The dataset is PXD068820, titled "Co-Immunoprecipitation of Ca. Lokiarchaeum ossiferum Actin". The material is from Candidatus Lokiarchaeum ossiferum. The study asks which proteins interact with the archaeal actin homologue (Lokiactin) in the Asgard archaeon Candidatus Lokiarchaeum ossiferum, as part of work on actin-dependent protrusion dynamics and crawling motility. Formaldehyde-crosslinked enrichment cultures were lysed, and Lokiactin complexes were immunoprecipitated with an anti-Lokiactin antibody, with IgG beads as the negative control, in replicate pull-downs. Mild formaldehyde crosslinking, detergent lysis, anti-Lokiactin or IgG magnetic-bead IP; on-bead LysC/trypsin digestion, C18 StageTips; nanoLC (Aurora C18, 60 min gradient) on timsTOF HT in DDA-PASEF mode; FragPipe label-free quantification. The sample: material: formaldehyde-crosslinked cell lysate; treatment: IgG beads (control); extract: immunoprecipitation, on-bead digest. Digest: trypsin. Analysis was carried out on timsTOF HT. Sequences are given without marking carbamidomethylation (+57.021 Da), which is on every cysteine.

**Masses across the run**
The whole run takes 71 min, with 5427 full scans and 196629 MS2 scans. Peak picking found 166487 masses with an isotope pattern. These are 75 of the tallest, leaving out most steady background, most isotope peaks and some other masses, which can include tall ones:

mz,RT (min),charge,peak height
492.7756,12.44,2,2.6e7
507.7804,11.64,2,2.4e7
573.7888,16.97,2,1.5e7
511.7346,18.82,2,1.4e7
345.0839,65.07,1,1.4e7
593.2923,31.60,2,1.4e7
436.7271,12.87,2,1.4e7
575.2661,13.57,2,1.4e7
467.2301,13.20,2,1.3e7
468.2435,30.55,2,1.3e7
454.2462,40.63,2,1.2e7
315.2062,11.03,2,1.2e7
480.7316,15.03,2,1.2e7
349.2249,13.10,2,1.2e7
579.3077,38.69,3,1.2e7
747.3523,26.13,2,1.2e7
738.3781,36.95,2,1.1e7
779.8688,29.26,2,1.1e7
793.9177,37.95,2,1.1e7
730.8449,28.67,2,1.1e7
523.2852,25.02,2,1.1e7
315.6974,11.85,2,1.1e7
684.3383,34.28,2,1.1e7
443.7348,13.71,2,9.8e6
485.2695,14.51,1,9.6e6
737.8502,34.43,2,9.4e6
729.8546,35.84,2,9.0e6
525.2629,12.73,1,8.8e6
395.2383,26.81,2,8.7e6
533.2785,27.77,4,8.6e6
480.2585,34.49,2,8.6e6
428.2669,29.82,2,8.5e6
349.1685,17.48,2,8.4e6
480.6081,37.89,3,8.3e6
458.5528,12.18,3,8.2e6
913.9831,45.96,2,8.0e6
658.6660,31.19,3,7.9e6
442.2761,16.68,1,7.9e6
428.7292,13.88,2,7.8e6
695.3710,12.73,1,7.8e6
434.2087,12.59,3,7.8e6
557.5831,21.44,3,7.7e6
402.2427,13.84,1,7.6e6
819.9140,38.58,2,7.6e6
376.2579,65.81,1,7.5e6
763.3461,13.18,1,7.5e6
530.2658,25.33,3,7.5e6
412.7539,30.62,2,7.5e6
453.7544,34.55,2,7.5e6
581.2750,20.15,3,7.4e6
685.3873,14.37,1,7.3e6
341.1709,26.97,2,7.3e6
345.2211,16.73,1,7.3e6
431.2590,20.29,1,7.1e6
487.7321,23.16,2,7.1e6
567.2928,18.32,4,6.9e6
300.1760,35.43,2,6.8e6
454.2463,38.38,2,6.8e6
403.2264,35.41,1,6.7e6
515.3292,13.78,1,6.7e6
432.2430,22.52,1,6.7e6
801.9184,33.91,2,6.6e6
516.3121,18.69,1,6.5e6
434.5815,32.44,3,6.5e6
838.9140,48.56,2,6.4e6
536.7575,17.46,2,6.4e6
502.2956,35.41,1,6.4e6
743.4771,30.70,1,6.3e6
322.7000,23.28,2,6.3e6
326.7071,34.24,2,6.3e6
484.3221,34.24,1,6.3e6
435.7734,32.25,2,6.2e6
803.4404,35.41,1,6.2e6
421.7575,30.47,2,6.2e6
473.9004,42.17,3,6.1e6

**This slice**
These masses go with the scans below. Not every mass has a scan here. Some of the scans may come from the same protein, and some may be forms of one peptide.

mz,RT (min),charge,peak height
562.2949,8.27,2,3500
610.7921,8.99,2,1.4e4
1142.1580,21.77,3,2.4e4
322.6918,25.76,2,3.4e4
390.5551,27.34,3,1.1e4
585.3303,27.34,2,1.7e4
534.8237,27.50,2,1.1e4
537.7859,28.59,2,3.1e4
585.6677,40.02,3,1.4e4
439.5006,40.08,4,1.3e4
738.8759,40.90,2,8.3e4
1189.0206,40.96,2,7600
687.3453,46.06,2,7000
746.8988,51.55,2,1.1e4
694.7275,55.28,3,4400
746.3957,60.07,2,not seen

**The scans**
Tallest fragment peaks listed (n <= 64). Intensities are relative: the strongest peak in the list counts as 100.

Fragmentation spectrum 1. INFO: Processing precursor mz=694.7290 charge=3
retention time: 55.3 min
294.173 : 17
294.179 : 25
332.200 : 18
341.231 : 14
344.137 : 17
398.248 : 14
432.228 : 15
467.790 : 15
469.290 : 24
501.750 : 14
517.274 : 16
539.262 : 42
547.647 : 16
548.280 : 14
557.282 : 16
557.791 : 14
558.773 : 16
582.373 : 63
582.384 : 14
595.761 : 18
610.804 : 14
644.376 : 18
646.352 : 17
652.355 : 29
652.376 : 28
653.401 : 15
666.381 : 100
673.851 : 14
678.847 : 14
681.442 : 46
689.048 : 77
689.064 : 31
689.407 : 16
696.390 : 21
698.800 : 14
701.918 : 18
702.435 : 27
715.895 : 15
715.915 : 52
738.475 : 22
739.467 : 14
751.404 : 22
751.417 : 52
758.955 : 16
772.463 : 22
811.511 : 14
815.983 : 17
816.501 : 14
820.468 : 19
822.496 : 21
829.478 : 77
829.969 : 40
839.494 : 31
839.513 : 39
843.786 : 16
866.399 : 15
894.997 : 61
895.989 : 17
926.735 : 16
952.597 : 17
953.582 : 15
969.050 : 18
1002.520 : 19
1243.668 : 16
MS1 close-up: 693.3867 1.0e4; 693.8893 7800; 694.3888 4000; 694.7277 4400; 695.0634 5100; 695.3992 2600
Assigned peaks: {"y2": 294.179, "y4": 539.262, "y5": 652.355, "y6": 751.417, "y8": 1002.520, "y10": 1243.668, "b3": 398.248, "b4": 469.290, "b5": 582.373, "b6": 681.442, "b6++": 341.231, "b7": 738.475, "b8": 839.513, "b9": 952.597, "b12++": 666.381, "b13++": 715.915, "b14++": 772.463, "b15++": 829.478, "b16++": 894.997, "y9-NH3++": 557.282, "b8-NH3": 822.496, "b9-H2O++": 467.790, "b15-H2O++": 820.468, "a8": 811.511, "parent-NH3+++": 689.048}
Proposed peptides: {"RQIALVGTLQNHVLNMFK": "confident, 99%"}
Source protein: 50S ribosomal protein L6 (NEF87_003552, A0ABY6HUS0)

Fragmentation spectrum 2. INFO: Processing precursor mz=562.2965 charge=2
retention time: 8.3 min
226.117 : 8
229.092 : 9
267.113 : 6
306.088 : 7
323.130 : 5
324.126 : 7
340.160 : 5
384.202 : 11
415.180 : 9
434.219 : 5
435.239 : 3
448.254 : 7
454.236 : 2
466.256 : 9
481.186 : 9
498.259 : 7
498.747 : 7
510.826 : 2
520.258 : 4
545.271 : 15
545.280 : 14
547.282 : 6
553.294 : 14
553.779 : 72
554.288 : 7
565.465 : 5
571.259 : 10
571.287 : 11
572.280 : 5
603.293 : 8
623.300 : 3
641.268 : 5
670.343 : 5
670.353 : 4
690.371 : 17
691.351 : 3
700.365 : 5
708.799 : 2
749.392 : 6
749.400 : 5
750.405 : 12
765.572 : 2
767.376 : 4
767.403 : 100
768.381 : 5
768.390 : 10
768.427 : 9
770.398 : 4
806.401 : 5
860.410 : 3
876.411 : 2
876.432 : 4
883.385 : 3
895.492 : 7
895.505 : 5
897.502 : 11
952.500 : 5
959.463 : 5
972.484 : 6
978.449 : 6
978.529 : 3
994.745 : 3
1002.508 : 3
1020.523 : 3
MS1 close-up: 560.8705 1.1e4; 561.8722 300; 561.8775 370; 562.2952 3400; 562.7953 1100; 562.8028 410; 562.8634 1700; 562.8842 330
Assigned peaks: {"y4": 434.219, "y5": 571.287, "y6": 670.353, "y7": 767.403, "y7++": 384.202, "y8": 895.505, "y8++": 448.254, "b2": 229.092, "b4": 454.236, "b6": 690.371, "b8": 876.432, "y7-H2O": 749.392, "b3-NH3": 340.160, "b9-H2O": 959.463, "parent-H2O++": 553.294, "parent-NH3++": 553.779}
Proposed peptides: {"NNKPVHDATK": "confident, 99%"}
Source protein: Probable translation initiation factor IF-2 (infB, A0ABY6HNJ0)

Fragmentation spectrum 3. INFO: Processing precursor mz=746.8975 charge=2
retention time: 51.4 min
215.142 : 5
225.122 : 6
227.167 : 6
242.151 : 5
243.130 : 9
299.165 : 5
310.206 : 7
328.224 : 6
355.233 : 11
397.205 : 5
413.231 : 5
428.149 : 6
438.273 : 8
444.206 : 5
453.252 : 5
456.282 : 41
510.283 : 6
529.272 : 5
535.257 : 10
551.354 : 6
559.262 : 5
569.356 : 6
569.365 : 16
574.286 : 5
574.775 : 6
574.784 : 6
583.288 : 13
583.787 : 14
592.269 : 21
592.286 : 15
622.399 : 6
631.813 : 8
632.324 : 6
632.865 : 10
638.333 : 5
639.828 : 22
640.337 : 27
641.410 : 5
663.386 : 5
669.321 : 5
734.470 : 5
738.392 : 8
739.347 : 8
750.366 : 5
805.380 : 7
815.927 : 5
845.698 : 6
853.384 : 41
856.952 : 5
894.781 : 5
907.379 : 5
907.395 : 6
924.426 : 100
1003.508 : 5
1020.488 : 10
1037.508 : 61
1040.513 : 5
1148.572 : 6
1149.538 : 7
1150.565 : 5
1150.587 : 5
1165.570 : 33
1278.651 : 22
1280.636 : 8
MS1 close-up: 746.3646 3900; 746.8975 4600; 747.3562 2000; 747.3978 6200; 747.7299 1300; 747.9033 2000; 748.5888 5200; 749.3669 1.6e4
Assigned peaks: {"y4": 535.257, "y5": 592.269, "y6": 739.347, "y7": 853.384, "y8": 924.426, "y9": 1037.508, "y10": 1165.570, "y10++": 583.288, "y11": 1278.651, "y11++": 639.828, "b2": 215.142, "b3": 328.224, "b4": 456.282, "b5": 569.365, "y8-NH3": 907.395, "y9-NH3": 1020.488, "y10-H2O++": 574.286, "y10-NH3++": 574.775, "b4-H2O": 438.273, "b5-H2O": 551.354, "b6-H2O": 622.399, "parent-NH3++": 738.392, "internal IQ": 242.151, "internal IIQ": 355.233, "y10-H2O++ 13C": 574.784, "y10++ 13C": 583.787}
Proposed peptides: {"TIIQLANFGMQEK": "confident, 99%"}
Source protein: 4Fe-4S ferredoxin-type domain-containing protein (NEF87_003526, A0ABY6HV20)

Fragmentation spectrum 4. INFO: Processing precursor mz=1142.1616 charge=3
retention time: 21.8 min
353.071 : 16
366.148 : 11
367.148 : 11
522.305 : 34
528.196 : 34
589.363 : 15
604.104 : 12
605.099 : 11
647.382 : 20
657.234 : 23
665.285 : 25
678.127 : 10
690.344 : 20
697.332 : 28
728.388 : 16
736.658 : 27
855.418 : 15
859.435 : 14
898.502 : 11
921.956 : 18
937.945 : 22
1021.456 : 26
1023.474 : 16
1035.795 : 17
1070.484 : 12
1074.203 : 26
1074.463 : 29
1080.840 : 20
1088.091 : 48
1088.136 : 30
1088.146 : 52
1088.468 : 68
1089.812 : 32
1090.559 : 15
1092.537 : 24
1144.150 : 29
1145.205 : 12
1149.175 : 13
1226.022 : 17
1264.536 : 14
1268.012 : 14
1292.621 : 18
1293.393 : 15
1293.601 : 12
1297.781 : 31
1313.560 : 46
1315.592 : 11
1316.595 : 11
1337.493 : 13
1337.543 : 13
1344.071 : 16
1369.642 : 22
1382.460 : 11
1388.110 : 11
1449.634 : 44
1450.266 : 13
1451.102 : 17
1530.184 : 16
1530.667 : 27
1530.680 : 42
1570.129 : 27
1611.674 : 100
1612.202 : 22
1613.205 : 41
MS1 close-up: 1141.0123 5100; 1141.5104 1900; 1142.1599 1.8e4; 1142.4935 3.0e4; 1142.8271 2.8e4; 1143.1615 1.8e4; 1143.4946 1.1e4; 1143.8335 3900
Assigned peaks: no assignments
Proposed peptides: none found

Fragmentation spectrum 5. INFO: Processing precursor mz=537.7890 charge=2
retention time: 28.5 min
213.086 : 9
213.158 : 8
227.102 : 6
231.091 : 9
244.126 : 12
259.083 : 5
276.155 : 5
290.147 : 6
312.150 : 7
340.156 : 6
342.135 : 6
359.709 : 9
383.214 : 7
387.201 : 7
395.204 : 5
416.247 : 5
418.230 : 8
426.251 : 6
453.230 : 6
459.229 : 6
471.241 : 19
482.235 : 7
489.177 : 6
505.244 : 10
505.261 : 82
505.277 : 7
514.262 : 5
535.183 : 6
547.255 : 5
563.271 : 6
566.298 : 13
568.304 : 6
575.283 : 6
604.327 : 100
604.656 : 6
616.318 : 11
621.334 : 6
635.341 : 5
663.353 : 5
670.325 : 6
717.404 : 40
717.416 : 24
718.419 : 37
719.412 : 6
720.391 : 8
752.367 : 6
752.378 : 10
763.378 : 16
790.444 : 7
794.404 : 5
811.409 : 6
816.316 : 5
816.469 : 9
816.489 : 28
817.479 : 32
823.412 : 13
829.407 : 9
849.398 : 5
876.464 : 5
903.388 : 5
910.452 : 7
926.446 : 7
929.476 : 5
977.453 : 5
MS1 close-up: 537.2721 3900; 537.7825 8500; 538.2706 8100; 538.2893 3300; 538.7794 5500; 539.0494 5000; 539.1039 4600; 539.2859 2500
Assigned peaks: {"y4": 418.230, "y5": 505.261, "y6": 604.327, "y7": 717.416, "y8": 816.489, "b4": 471.241, "y2-H2O": 244.126, "b3-H2O": 340.156, "b4-H2O": 453.230, "b9-H2O": 910.452}
Proposed peptides: {"EEVIVSGVDK": "confident, 99%"}
Source protein: 50S ribosomal protein L6 (NEF87_003552, A0ABY6HUS0)

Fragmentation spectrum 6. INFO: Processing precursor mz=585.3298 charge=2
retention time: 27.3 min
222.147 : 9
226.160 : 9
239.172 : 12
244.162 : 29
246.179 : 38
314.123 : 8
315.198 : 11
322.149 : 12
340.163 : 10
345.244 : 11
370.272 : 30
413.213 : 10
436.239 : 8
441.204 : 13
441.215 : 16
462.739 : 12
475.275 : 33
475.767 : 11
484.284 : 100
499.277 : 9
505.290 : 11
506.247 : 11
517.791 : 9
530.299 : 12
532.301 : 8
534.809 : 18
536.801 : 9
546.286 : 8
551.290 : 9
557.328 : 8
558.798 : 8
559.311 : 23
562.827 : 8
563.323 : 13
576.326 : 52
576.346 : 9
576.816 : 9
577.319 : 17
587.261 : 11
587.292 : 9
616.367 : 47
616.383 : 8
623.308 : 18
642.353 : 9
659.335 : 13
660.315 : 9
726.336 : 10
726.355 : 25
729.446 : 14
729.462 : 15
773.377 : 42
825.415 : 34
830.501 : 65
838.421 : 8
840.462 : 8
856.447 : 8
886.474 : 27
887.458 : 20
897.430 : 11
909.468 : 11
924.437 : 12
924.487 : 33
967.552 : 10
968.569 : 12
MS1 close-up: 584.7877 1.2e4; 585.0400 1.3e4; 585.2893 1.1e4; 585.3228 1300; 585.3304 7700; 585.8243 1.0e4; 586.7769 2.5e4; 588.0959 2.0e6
Assigned peaks: {"y2": 246.179, "y3": 345.244, "y6": 616.367, "y7": 729.446, "y8": 830.501, "y9": 967.552, "y9++": 484.284, "y10++": 534.809, "b3": 340.163, "b4": 441.204, "b7": 726.336, "b8": 825.415, "b8++": 413.213, "b9": 924.487, "b9++": 462.739, "y9-H2O++": 475.275, "y9-NH3++": 475.767, "b3-H2O": 322.149, "parent-H2O++": 576.326, "parent-NH3++": 576.816}
Proposed peptides: {"TTHTIGDVVVK": "confident, 99%"}
Source protein: 50S ribosomal protein L6 (NEF87_003552, A0ABY6HUS0)

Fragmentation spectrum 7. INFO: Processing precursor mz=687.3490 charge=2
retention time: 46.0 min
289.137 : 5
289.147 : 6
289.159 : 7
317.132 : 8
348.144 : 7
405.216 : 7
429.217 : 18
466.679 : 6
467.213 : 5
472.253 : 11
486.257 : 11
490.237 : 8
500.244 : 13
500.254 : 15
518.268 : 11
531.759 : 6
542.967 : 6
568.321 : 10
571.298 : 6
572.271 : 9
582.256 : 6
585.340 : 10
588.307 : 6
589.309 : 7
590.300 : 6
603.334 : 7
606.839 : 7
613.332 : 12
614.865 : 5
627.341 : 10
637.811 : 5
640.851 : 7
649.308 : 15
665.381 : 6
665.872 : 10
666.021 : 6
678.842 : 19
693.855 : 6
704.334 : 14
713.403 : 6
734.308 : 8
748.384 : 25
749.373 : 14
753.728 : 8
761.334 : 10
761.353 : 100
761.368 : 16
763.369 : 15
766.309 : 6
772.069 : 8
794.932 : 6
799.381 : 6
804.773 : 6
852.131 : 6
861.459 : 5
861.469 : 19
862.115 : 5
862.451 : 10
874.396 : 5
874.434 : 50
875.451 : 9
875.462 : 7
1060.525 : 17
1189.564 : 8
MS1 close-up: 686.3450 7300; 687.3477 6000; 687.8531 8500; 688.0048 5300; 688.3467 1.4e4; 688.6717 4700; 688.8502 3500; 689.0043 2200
Assigned peaks: {"y2": 289.159, "y6": 704.334, "y9": 1060.525, "parent-NH3++": 678.842}
Proposed peptides: {"AKNLGWTNQ[Deamidated]ANR": "unlikely, 20%", "AKNLGWTN[Deamidated]QANR": "unlikely, 15%"}
The site of the modification is ambiguous.
Source protein: Tetratricopeptide repeat protein (NEF87_004034, A0ABY6HYW2), if the peptide is right

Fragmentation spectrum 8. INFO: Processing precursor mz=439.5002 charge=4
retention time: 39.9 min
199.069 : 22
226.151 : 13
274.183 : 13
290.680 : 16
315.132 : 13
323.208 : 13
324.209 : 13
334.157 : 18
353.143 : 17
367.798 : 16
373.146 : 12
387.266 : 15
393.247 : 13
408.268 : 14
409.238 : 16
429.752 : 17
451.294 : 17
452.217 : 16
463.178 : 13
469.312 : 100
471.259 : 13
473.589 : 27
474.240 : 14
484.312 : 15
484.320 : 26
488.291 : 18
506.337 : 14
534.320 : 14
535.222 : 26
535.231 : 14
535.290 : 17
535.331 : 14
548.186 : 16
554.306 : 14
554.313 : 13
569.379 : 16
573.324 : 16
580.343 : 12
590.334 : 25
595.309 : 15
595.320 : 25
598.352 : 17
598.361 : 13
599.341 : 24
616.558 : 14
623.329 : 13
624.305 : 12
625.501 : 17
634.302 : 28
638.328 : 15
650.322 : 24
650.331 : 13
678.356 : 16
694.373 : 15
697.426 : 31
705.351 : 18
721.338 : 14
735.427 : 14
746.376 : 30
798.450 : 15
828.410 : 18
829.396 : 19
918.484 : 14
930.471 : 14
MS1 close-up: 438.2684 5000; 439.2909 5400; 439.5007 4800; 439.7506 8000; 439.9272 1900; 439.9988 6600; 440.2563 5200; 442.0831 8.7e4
Assigned peaks: {"y4": 469.312, "y5": 598.352, "y6": 697.426, "y5-H2O": 580.343, "y5-H2O++": 290.680}
Proposed peptides: {"IVYSHFPITVEPPKK": "possible, 60%"}
Source protein: 50S ribosomal protein L6 (NEF87_003552, A0ABY6HUS0), if the peptide is right

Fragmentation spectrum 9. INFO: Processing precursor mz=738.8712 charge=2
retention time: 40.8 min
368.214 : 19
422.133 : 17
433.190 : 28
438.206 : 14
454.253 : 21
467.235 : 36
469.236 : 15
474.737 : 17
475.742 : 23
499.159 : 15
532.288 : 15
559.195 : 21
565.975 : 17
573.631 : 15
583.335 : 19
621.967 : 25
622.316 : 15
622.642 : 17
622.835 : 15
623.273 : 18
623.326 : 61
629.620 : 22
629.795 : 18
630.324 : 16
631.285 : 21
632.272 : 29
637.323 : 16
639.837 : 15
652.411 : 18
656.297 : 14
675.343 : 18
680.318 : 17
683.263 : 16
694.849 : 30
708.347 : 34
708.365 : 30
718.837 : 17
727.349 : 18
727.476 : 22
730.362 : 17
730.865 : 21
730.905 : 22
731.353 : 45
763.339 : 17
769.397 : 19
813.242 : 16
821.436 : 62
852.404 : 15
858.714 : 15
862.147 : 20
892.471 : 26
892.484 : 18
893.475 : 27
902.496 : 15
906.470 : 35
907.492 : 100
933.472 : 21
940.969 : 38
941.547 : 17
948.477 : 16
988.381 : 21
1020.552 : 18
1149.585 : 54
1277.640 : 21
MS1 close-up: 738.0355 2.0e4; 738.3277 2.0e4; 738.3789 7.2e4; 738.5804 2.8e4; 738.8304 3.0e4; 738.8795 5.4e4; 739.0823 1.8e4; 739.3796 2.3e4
Assigned peaks: {"y5": 637.323, "y6": 708.365, "y7": 821.436, "y8": 892.471, "y9": 1020.552, "y10": 1149.585, "y11": 1277.640, "b6": 656.297, "b7": 769.397, "y11-H2O++": 630.324, "y12-NH3++": 694.849, "parent-NH3++": 730.362, "parent-NH3++ 13C": 730.865, "y8 13C": 893.475}
Proposed peptides: {"AQQEQAIADEVFK": "confident, 99%"}
Source protein: Tetratricopeptide repeat protein (NEF87_004034, A0ABY6HYW2)

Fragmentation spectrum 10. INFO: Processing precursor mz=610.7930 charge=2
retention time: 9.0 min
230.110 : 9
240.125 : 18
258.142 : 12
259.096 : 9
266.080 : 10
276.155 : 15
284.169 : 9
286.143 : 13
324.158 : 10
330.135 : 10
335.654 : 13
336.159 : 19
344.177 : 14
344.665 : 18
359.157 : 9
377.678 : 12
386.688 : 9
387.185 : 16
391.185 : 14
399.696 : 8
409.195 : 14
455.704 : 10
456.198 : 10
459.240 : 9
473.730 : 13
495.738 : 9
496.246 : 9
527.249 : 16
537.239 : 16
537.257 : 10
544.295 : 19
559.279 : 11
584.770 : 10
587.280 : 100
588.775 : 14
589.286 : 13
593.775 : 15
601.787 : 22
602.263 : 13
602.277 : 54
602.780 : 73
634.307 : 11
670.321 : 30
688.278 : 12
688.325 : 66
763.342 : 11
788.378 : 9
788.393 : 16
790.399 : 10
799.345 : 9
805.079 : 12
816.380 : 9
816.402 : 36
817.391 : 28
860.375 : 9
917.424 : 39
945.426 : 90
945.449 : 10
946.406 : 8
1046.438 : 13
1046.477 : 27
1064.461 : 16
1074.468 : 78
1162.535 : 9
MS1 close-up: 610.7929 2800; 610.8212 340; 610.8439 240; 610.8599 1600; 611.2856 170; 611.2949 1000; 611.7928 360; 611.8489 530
Assigned peaks: {"y2": 276.155, "y5": 634.307, "y6": 763.342, "y9": 1064.461, "b5": 587.280, "b6": 688.325, "b6++": 344.665, "b7": 816.380, "b8": 945.426, "b9": 1074.468, "y2-H2O": 258.142, "y3-H2O": 387.185, "y8-H2O": 917.424, "b6-H2O": 670.321, "b7-NH3": 799.345, "b7-H2O++": 399.696, "a5": 559.279, "a7": 788.393, "a9": 1046.477, "parent-H2O++": 601.787, "parent-NH3++": 602.277, "internal ETQ": 359.157, "parent-NH3++ 13C": 602.780}
Proposed peptides: {"REATETQEEK": "confident, 99%"}
Source protein: 4Fe-4S ferredoxin-type domain-containing protein (NEF87_003526, A0ABY6HV20)

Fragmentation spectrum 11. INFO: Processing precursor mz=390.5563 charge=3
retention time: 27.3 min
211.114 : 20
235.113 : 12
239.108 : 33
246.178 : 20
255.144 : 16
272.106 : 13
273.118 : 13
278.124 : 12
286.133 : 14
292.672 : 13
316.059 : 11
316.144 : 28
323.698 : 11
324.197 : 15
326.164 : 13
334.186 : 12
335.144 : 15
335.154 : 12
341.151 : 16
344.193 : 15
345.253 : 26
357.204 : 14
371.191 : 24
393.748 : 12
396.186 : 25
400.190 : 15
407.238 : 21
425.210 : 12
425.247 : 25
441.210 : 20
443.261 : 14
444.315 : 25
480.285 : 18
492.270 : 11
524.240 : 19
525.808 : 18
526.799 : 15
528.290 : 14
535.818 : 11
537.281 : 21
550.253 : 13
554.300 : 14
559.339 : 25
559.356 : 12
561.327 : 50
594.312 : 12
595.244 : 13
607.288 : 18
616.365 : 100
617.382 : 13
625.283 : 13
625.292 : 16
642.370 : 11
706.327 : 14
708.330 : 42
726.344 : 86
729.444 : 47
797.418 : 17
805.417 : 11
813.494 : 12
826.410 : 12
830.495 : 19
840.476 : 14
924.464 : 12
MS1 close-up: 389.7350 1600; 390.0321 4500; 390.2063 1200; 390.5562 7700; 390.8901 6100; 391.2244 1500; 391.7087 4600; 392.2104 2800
Same neutral mass as scan 6, at another charge and at about the same time. The peaks in common include scan 6's b4, b7, y2, y3, y6, y7 and y8.
Assigned peaks: {"y2": 246.178, "y3": 345.253, "y4": 444.315, "y5": 559.339, "y6": 616.365, "y7": 729.444, "y8": 830.495, "b4": 441.210, "b5": 554.300, "b7": 726.344, "b9": 924.464, "y8-NH3++": 407.238, "y10-H2O++": 525.808, "b7-H2O": 708.330, "internal GDVV": 371.191}
Proposed peptides: {"TTHTIGDVVVK": "confident, 99%"}
Source protein: 50S ribosomal protein L6 (NEF87_003552, A0ABY6HUS0)

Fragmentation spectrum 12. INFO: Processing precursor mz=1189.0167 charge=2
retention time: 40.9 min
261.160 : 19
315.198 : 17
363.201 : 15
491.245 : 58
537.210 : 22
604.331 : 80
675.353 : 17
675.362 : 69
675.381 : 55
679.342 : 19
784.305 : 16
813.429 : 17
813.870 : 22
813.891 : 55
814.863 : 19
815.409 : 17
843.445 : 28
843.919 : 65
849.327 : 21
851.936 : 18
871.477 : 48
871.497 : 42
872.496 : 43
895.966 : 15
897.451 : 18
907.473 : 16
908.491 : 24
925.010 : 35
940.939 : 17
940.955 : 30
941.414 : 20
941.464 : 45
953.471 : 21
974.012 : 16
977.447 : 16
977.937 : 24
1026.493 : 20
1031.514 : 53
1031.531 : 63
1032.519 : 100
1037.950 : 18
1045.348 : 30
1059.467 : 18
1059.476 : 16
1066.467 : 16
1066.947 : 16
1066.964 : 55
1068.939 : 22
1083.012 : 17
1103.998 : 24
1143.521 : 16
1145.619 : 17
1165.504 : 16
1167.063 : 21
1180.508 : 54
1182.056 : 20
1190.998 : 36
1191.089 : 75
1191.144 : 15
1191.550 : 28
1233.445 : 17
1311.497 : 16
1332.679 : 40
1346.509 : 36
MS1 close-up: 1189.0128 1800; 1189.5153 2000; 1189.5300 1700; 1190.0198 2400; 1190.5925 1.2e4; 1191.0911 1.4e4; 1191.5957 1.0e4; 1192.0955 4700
Assigned peaks: {"y3": 261.160, "y5": 491.245, "y6": 604.331, "y7": 675.362, "y9": 871.497, "y10": 1031.514, "y13": 1332.679, "y18++": 977.937, "y19++": 1059.467, "b4": 537.210, "b8": 1045.348, "b10": 1233.445, "b11": 1346.509, "parent-NH3++": 1180.508, "y9 13C": 872.496}
Proposed peptides: {"VCYNCSTCSTICPVALETGGK": "confident, 99%"}
Source protein: 4Fe-4S ferredoxin-type domain-containing protein (NEF87_003526, A0ABY6HV20)

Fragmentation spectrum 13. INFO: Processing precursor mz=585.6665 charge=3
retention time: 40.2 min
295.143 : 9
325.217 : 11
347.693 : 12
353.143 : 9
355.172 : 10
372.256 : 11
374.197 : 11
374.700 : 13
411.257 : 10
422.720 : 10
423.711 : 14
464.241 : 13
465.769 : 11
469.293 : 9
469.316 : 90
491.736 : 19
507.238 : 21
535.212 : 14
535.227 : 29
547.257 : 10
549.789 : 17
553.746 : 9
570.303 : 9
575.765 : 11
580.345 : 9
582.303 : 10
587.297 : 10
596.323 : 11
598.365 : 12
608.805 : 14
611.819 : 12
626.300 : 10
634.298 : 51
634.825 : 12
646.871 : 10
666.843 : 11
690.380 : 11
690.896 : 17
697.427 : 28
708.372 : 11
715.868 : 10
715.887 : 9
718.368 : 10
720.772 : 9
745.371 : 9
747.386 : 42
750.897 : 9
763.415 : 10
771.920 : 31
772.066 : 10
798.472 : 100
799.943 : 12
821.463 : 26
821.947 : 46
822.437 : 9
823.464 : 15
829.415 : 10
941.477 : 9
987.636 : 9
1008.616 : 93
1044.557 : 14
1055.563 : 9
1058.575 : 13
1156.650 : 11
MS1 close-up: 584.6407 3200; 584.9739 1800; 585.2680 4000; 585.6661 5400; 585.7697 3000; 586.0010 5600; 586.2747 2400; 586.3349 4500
Assigned peaks: {"y3": 372.256, "y4": 469.316, "y5": 598.365, "y6": 697.427, "y7": 798.472, "y9": 1008.616, "y11++": 646.871, "y12++": 690.380, "y13++": 771.920, "y14++": 821.463, "b6": 747.386, "b6++": 374.197, "b7++": 422.720, "b9": 1058.575, "y5-H2O": 580.345, "y13-NH3++": 763.415, "b5-H2O": 582.303}
Proposed peptides: {"IVYSHFPITVEPPKK": "confident, 99%"}
Source protein: 50S ribosomal protein L6 (NEF87_003552, A0ABY6HUS0)

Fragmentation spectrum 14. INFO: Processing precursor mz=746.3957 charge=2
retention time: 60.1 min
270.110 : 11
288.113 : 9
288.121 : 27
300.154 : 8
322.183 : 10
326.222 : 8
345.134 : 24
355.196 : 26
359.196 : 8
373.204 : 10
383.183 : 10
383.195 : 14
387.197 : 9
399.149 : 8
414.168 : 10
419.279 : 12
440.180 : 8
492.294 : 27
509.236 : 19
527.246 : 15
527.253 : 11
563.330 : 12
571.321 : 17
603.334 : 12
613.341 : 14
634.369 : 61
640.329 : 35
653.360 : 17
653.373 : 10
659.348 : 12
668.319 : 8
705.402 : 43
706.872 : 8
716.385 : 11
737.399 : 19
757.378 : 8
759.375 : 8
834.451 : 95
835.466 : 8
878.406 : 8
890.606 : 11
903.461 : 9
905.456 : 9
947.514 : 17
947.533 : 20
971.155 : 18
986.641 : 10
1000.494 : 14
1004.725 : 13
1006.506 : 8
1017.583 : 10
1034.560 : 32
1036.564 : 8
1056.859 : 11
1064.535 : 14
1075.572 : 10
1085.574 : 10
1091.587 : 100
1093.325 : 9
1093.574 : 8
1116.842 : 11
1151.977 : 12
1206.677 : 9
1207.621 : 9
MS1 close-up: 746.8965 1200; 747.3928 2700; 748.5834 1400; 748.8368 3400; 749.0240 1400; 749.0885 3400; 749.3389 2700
Assigned peaks: {"y2": 322.183, "y4": 492.294, "y5": 563.330, "y6": 634.369, "y7": 705.402, "y8": 834.451, "y9": 947.533, "y10": 1034.560, "y11": 1091.587, "y13++": 653.360, "b3": 288.121, "b11": 1000.494, "b3-H2O": 270.110, "b4-H2O": 383.195, "b6-H2O": 527.246, "b7-H2O": 640.329, "parent-H2O++": 737.399}
Proposed peptides: {"ADTLGSLEAAAGLFR": "confident, 99%"}
Source protein: Probable translation initiation factor IF-2 (infB, A0ABY6HNJ0)

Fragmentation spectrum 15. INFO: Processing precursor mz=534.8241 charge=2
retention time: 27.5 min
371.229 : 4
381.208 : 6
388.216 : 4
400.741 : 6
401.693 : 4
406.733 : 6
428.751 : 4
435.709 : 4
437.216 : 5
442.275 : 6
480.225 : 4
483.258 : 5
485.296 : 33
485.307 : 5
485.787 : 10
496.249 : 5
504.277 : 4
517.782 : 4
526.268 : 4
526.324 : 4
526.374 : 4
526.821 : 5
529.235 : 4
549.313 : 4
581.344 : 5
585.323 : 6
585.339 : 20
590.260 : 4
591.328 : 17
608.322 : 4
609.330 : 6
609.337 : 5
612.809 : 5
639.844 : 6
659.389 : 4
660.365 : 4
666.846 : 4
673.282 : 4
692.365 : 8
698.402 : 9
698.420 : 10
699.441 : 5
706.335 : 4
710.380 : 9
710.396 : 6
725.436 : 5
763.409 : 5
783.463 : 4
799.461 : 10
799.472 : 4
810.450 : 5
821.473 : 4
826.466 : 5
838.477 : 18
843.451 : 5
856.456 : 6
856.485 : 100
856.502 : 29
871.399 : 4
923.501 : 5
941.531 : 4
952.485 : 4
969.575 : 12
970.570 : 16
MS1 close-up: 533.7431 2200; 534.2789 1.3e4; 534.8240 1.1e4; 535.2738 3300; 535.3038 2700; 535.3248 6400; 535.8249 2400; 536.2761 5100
Assigned peaks: {"y5": 585.339, "y6": 698.420, "y7": 799.472, "y8": 856.485, "y8++": 428.751, "y9": 969.575, "y9++": 485.296, "b4": 371.229, "b8": 821.473, "y8-H2O": 838.477}
Proposed peptides: {"VIGTLHSITK": "confident, 99%"}
Source protein: Probable translation initiation factor IF-2 (infB, A0ABY6HNJ0)

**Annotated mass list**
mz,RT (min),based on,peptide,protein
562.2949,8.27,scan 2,NNKPVHDATK,infB
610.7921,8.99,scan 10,REATETQEEK,4Fe-4S ferredoxin-type domain-containing protein (A0ABY6HV20)
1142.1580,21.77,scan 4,unknown,-
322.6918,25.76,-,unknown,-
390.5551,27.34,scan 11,TTHTIGDVVVK,50S ribosomal protein L6 (A0ABY6HUS0)
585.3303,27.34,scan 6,TTHTIGDVVVK,50S ribosomal protein L6 (A0ABY6HUS0)
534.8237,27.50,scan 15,VIGTLHSITK,infB
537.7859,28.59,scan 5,EEVIVSGVDK,50S ribosomal protein L6 (A0ABY6HUS0)
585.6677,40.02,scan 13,IVYSHFPITVEPPKK,50S ribosomal protein L6 (A0ABY6HUS0)
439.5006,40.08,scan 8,IVYSHFPITVEPPKK (uncertain),"50S ribosomal protein L6 (A0ABY6HUS0), if the peptide is right"
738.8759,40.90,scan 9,AQQEQAIADEVFK,Tetratricopeptide repeat protein (A0ABY6HYW2)
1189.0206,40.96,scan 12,VCYNCSTCSTICPVALETGGK,4Fe-4S ferredoxin-type domain-containing protein (A0ABY6HV20)
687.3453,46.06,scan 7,AKNLGWTNQ[Deamidated]ANR (only a guess),"Tetratricopeptide repeat protein (A0ABY6HYW2), if the peptide is right"
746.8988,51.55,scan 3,TIIQLANFGMQEK,4Fe-4S ferredoxin-type domain-containing protein (A0ABY6HV20)
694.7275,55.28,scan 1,RQIALVGTLQNHVLNMFK,50S ribosomal protein L6 (A0ABY6HUS0)
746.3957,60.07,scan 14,ADTLGSLEAAAGLFR,infB

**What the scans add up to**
- Scans 1, 5, 6, 11 and 13: 4 peptides of 50S ribosomal protein L6 (NEF87_003552, A0ABY6HUS0). These scans cover residues 65-82, 94-108, 126-136 and 140-149 of its 193 residues. Scan 8 may belong here too.
- Scans 2, 14 and 15: 3 peptides of Probable translation initiation factor IF-2 (infB, A0ABY6HNJ0). These scans cover residues 388-402 and 535-554 of its 623 residues.
- Scans 3, 10 and 12: 3 peptides of 4Fe-4S ferredoxin-type domain-containing protein (NEF87_003526, A0ABY6HV20). These scans cover residues 31-51, 56-68 and 176-185 of its 185 residues.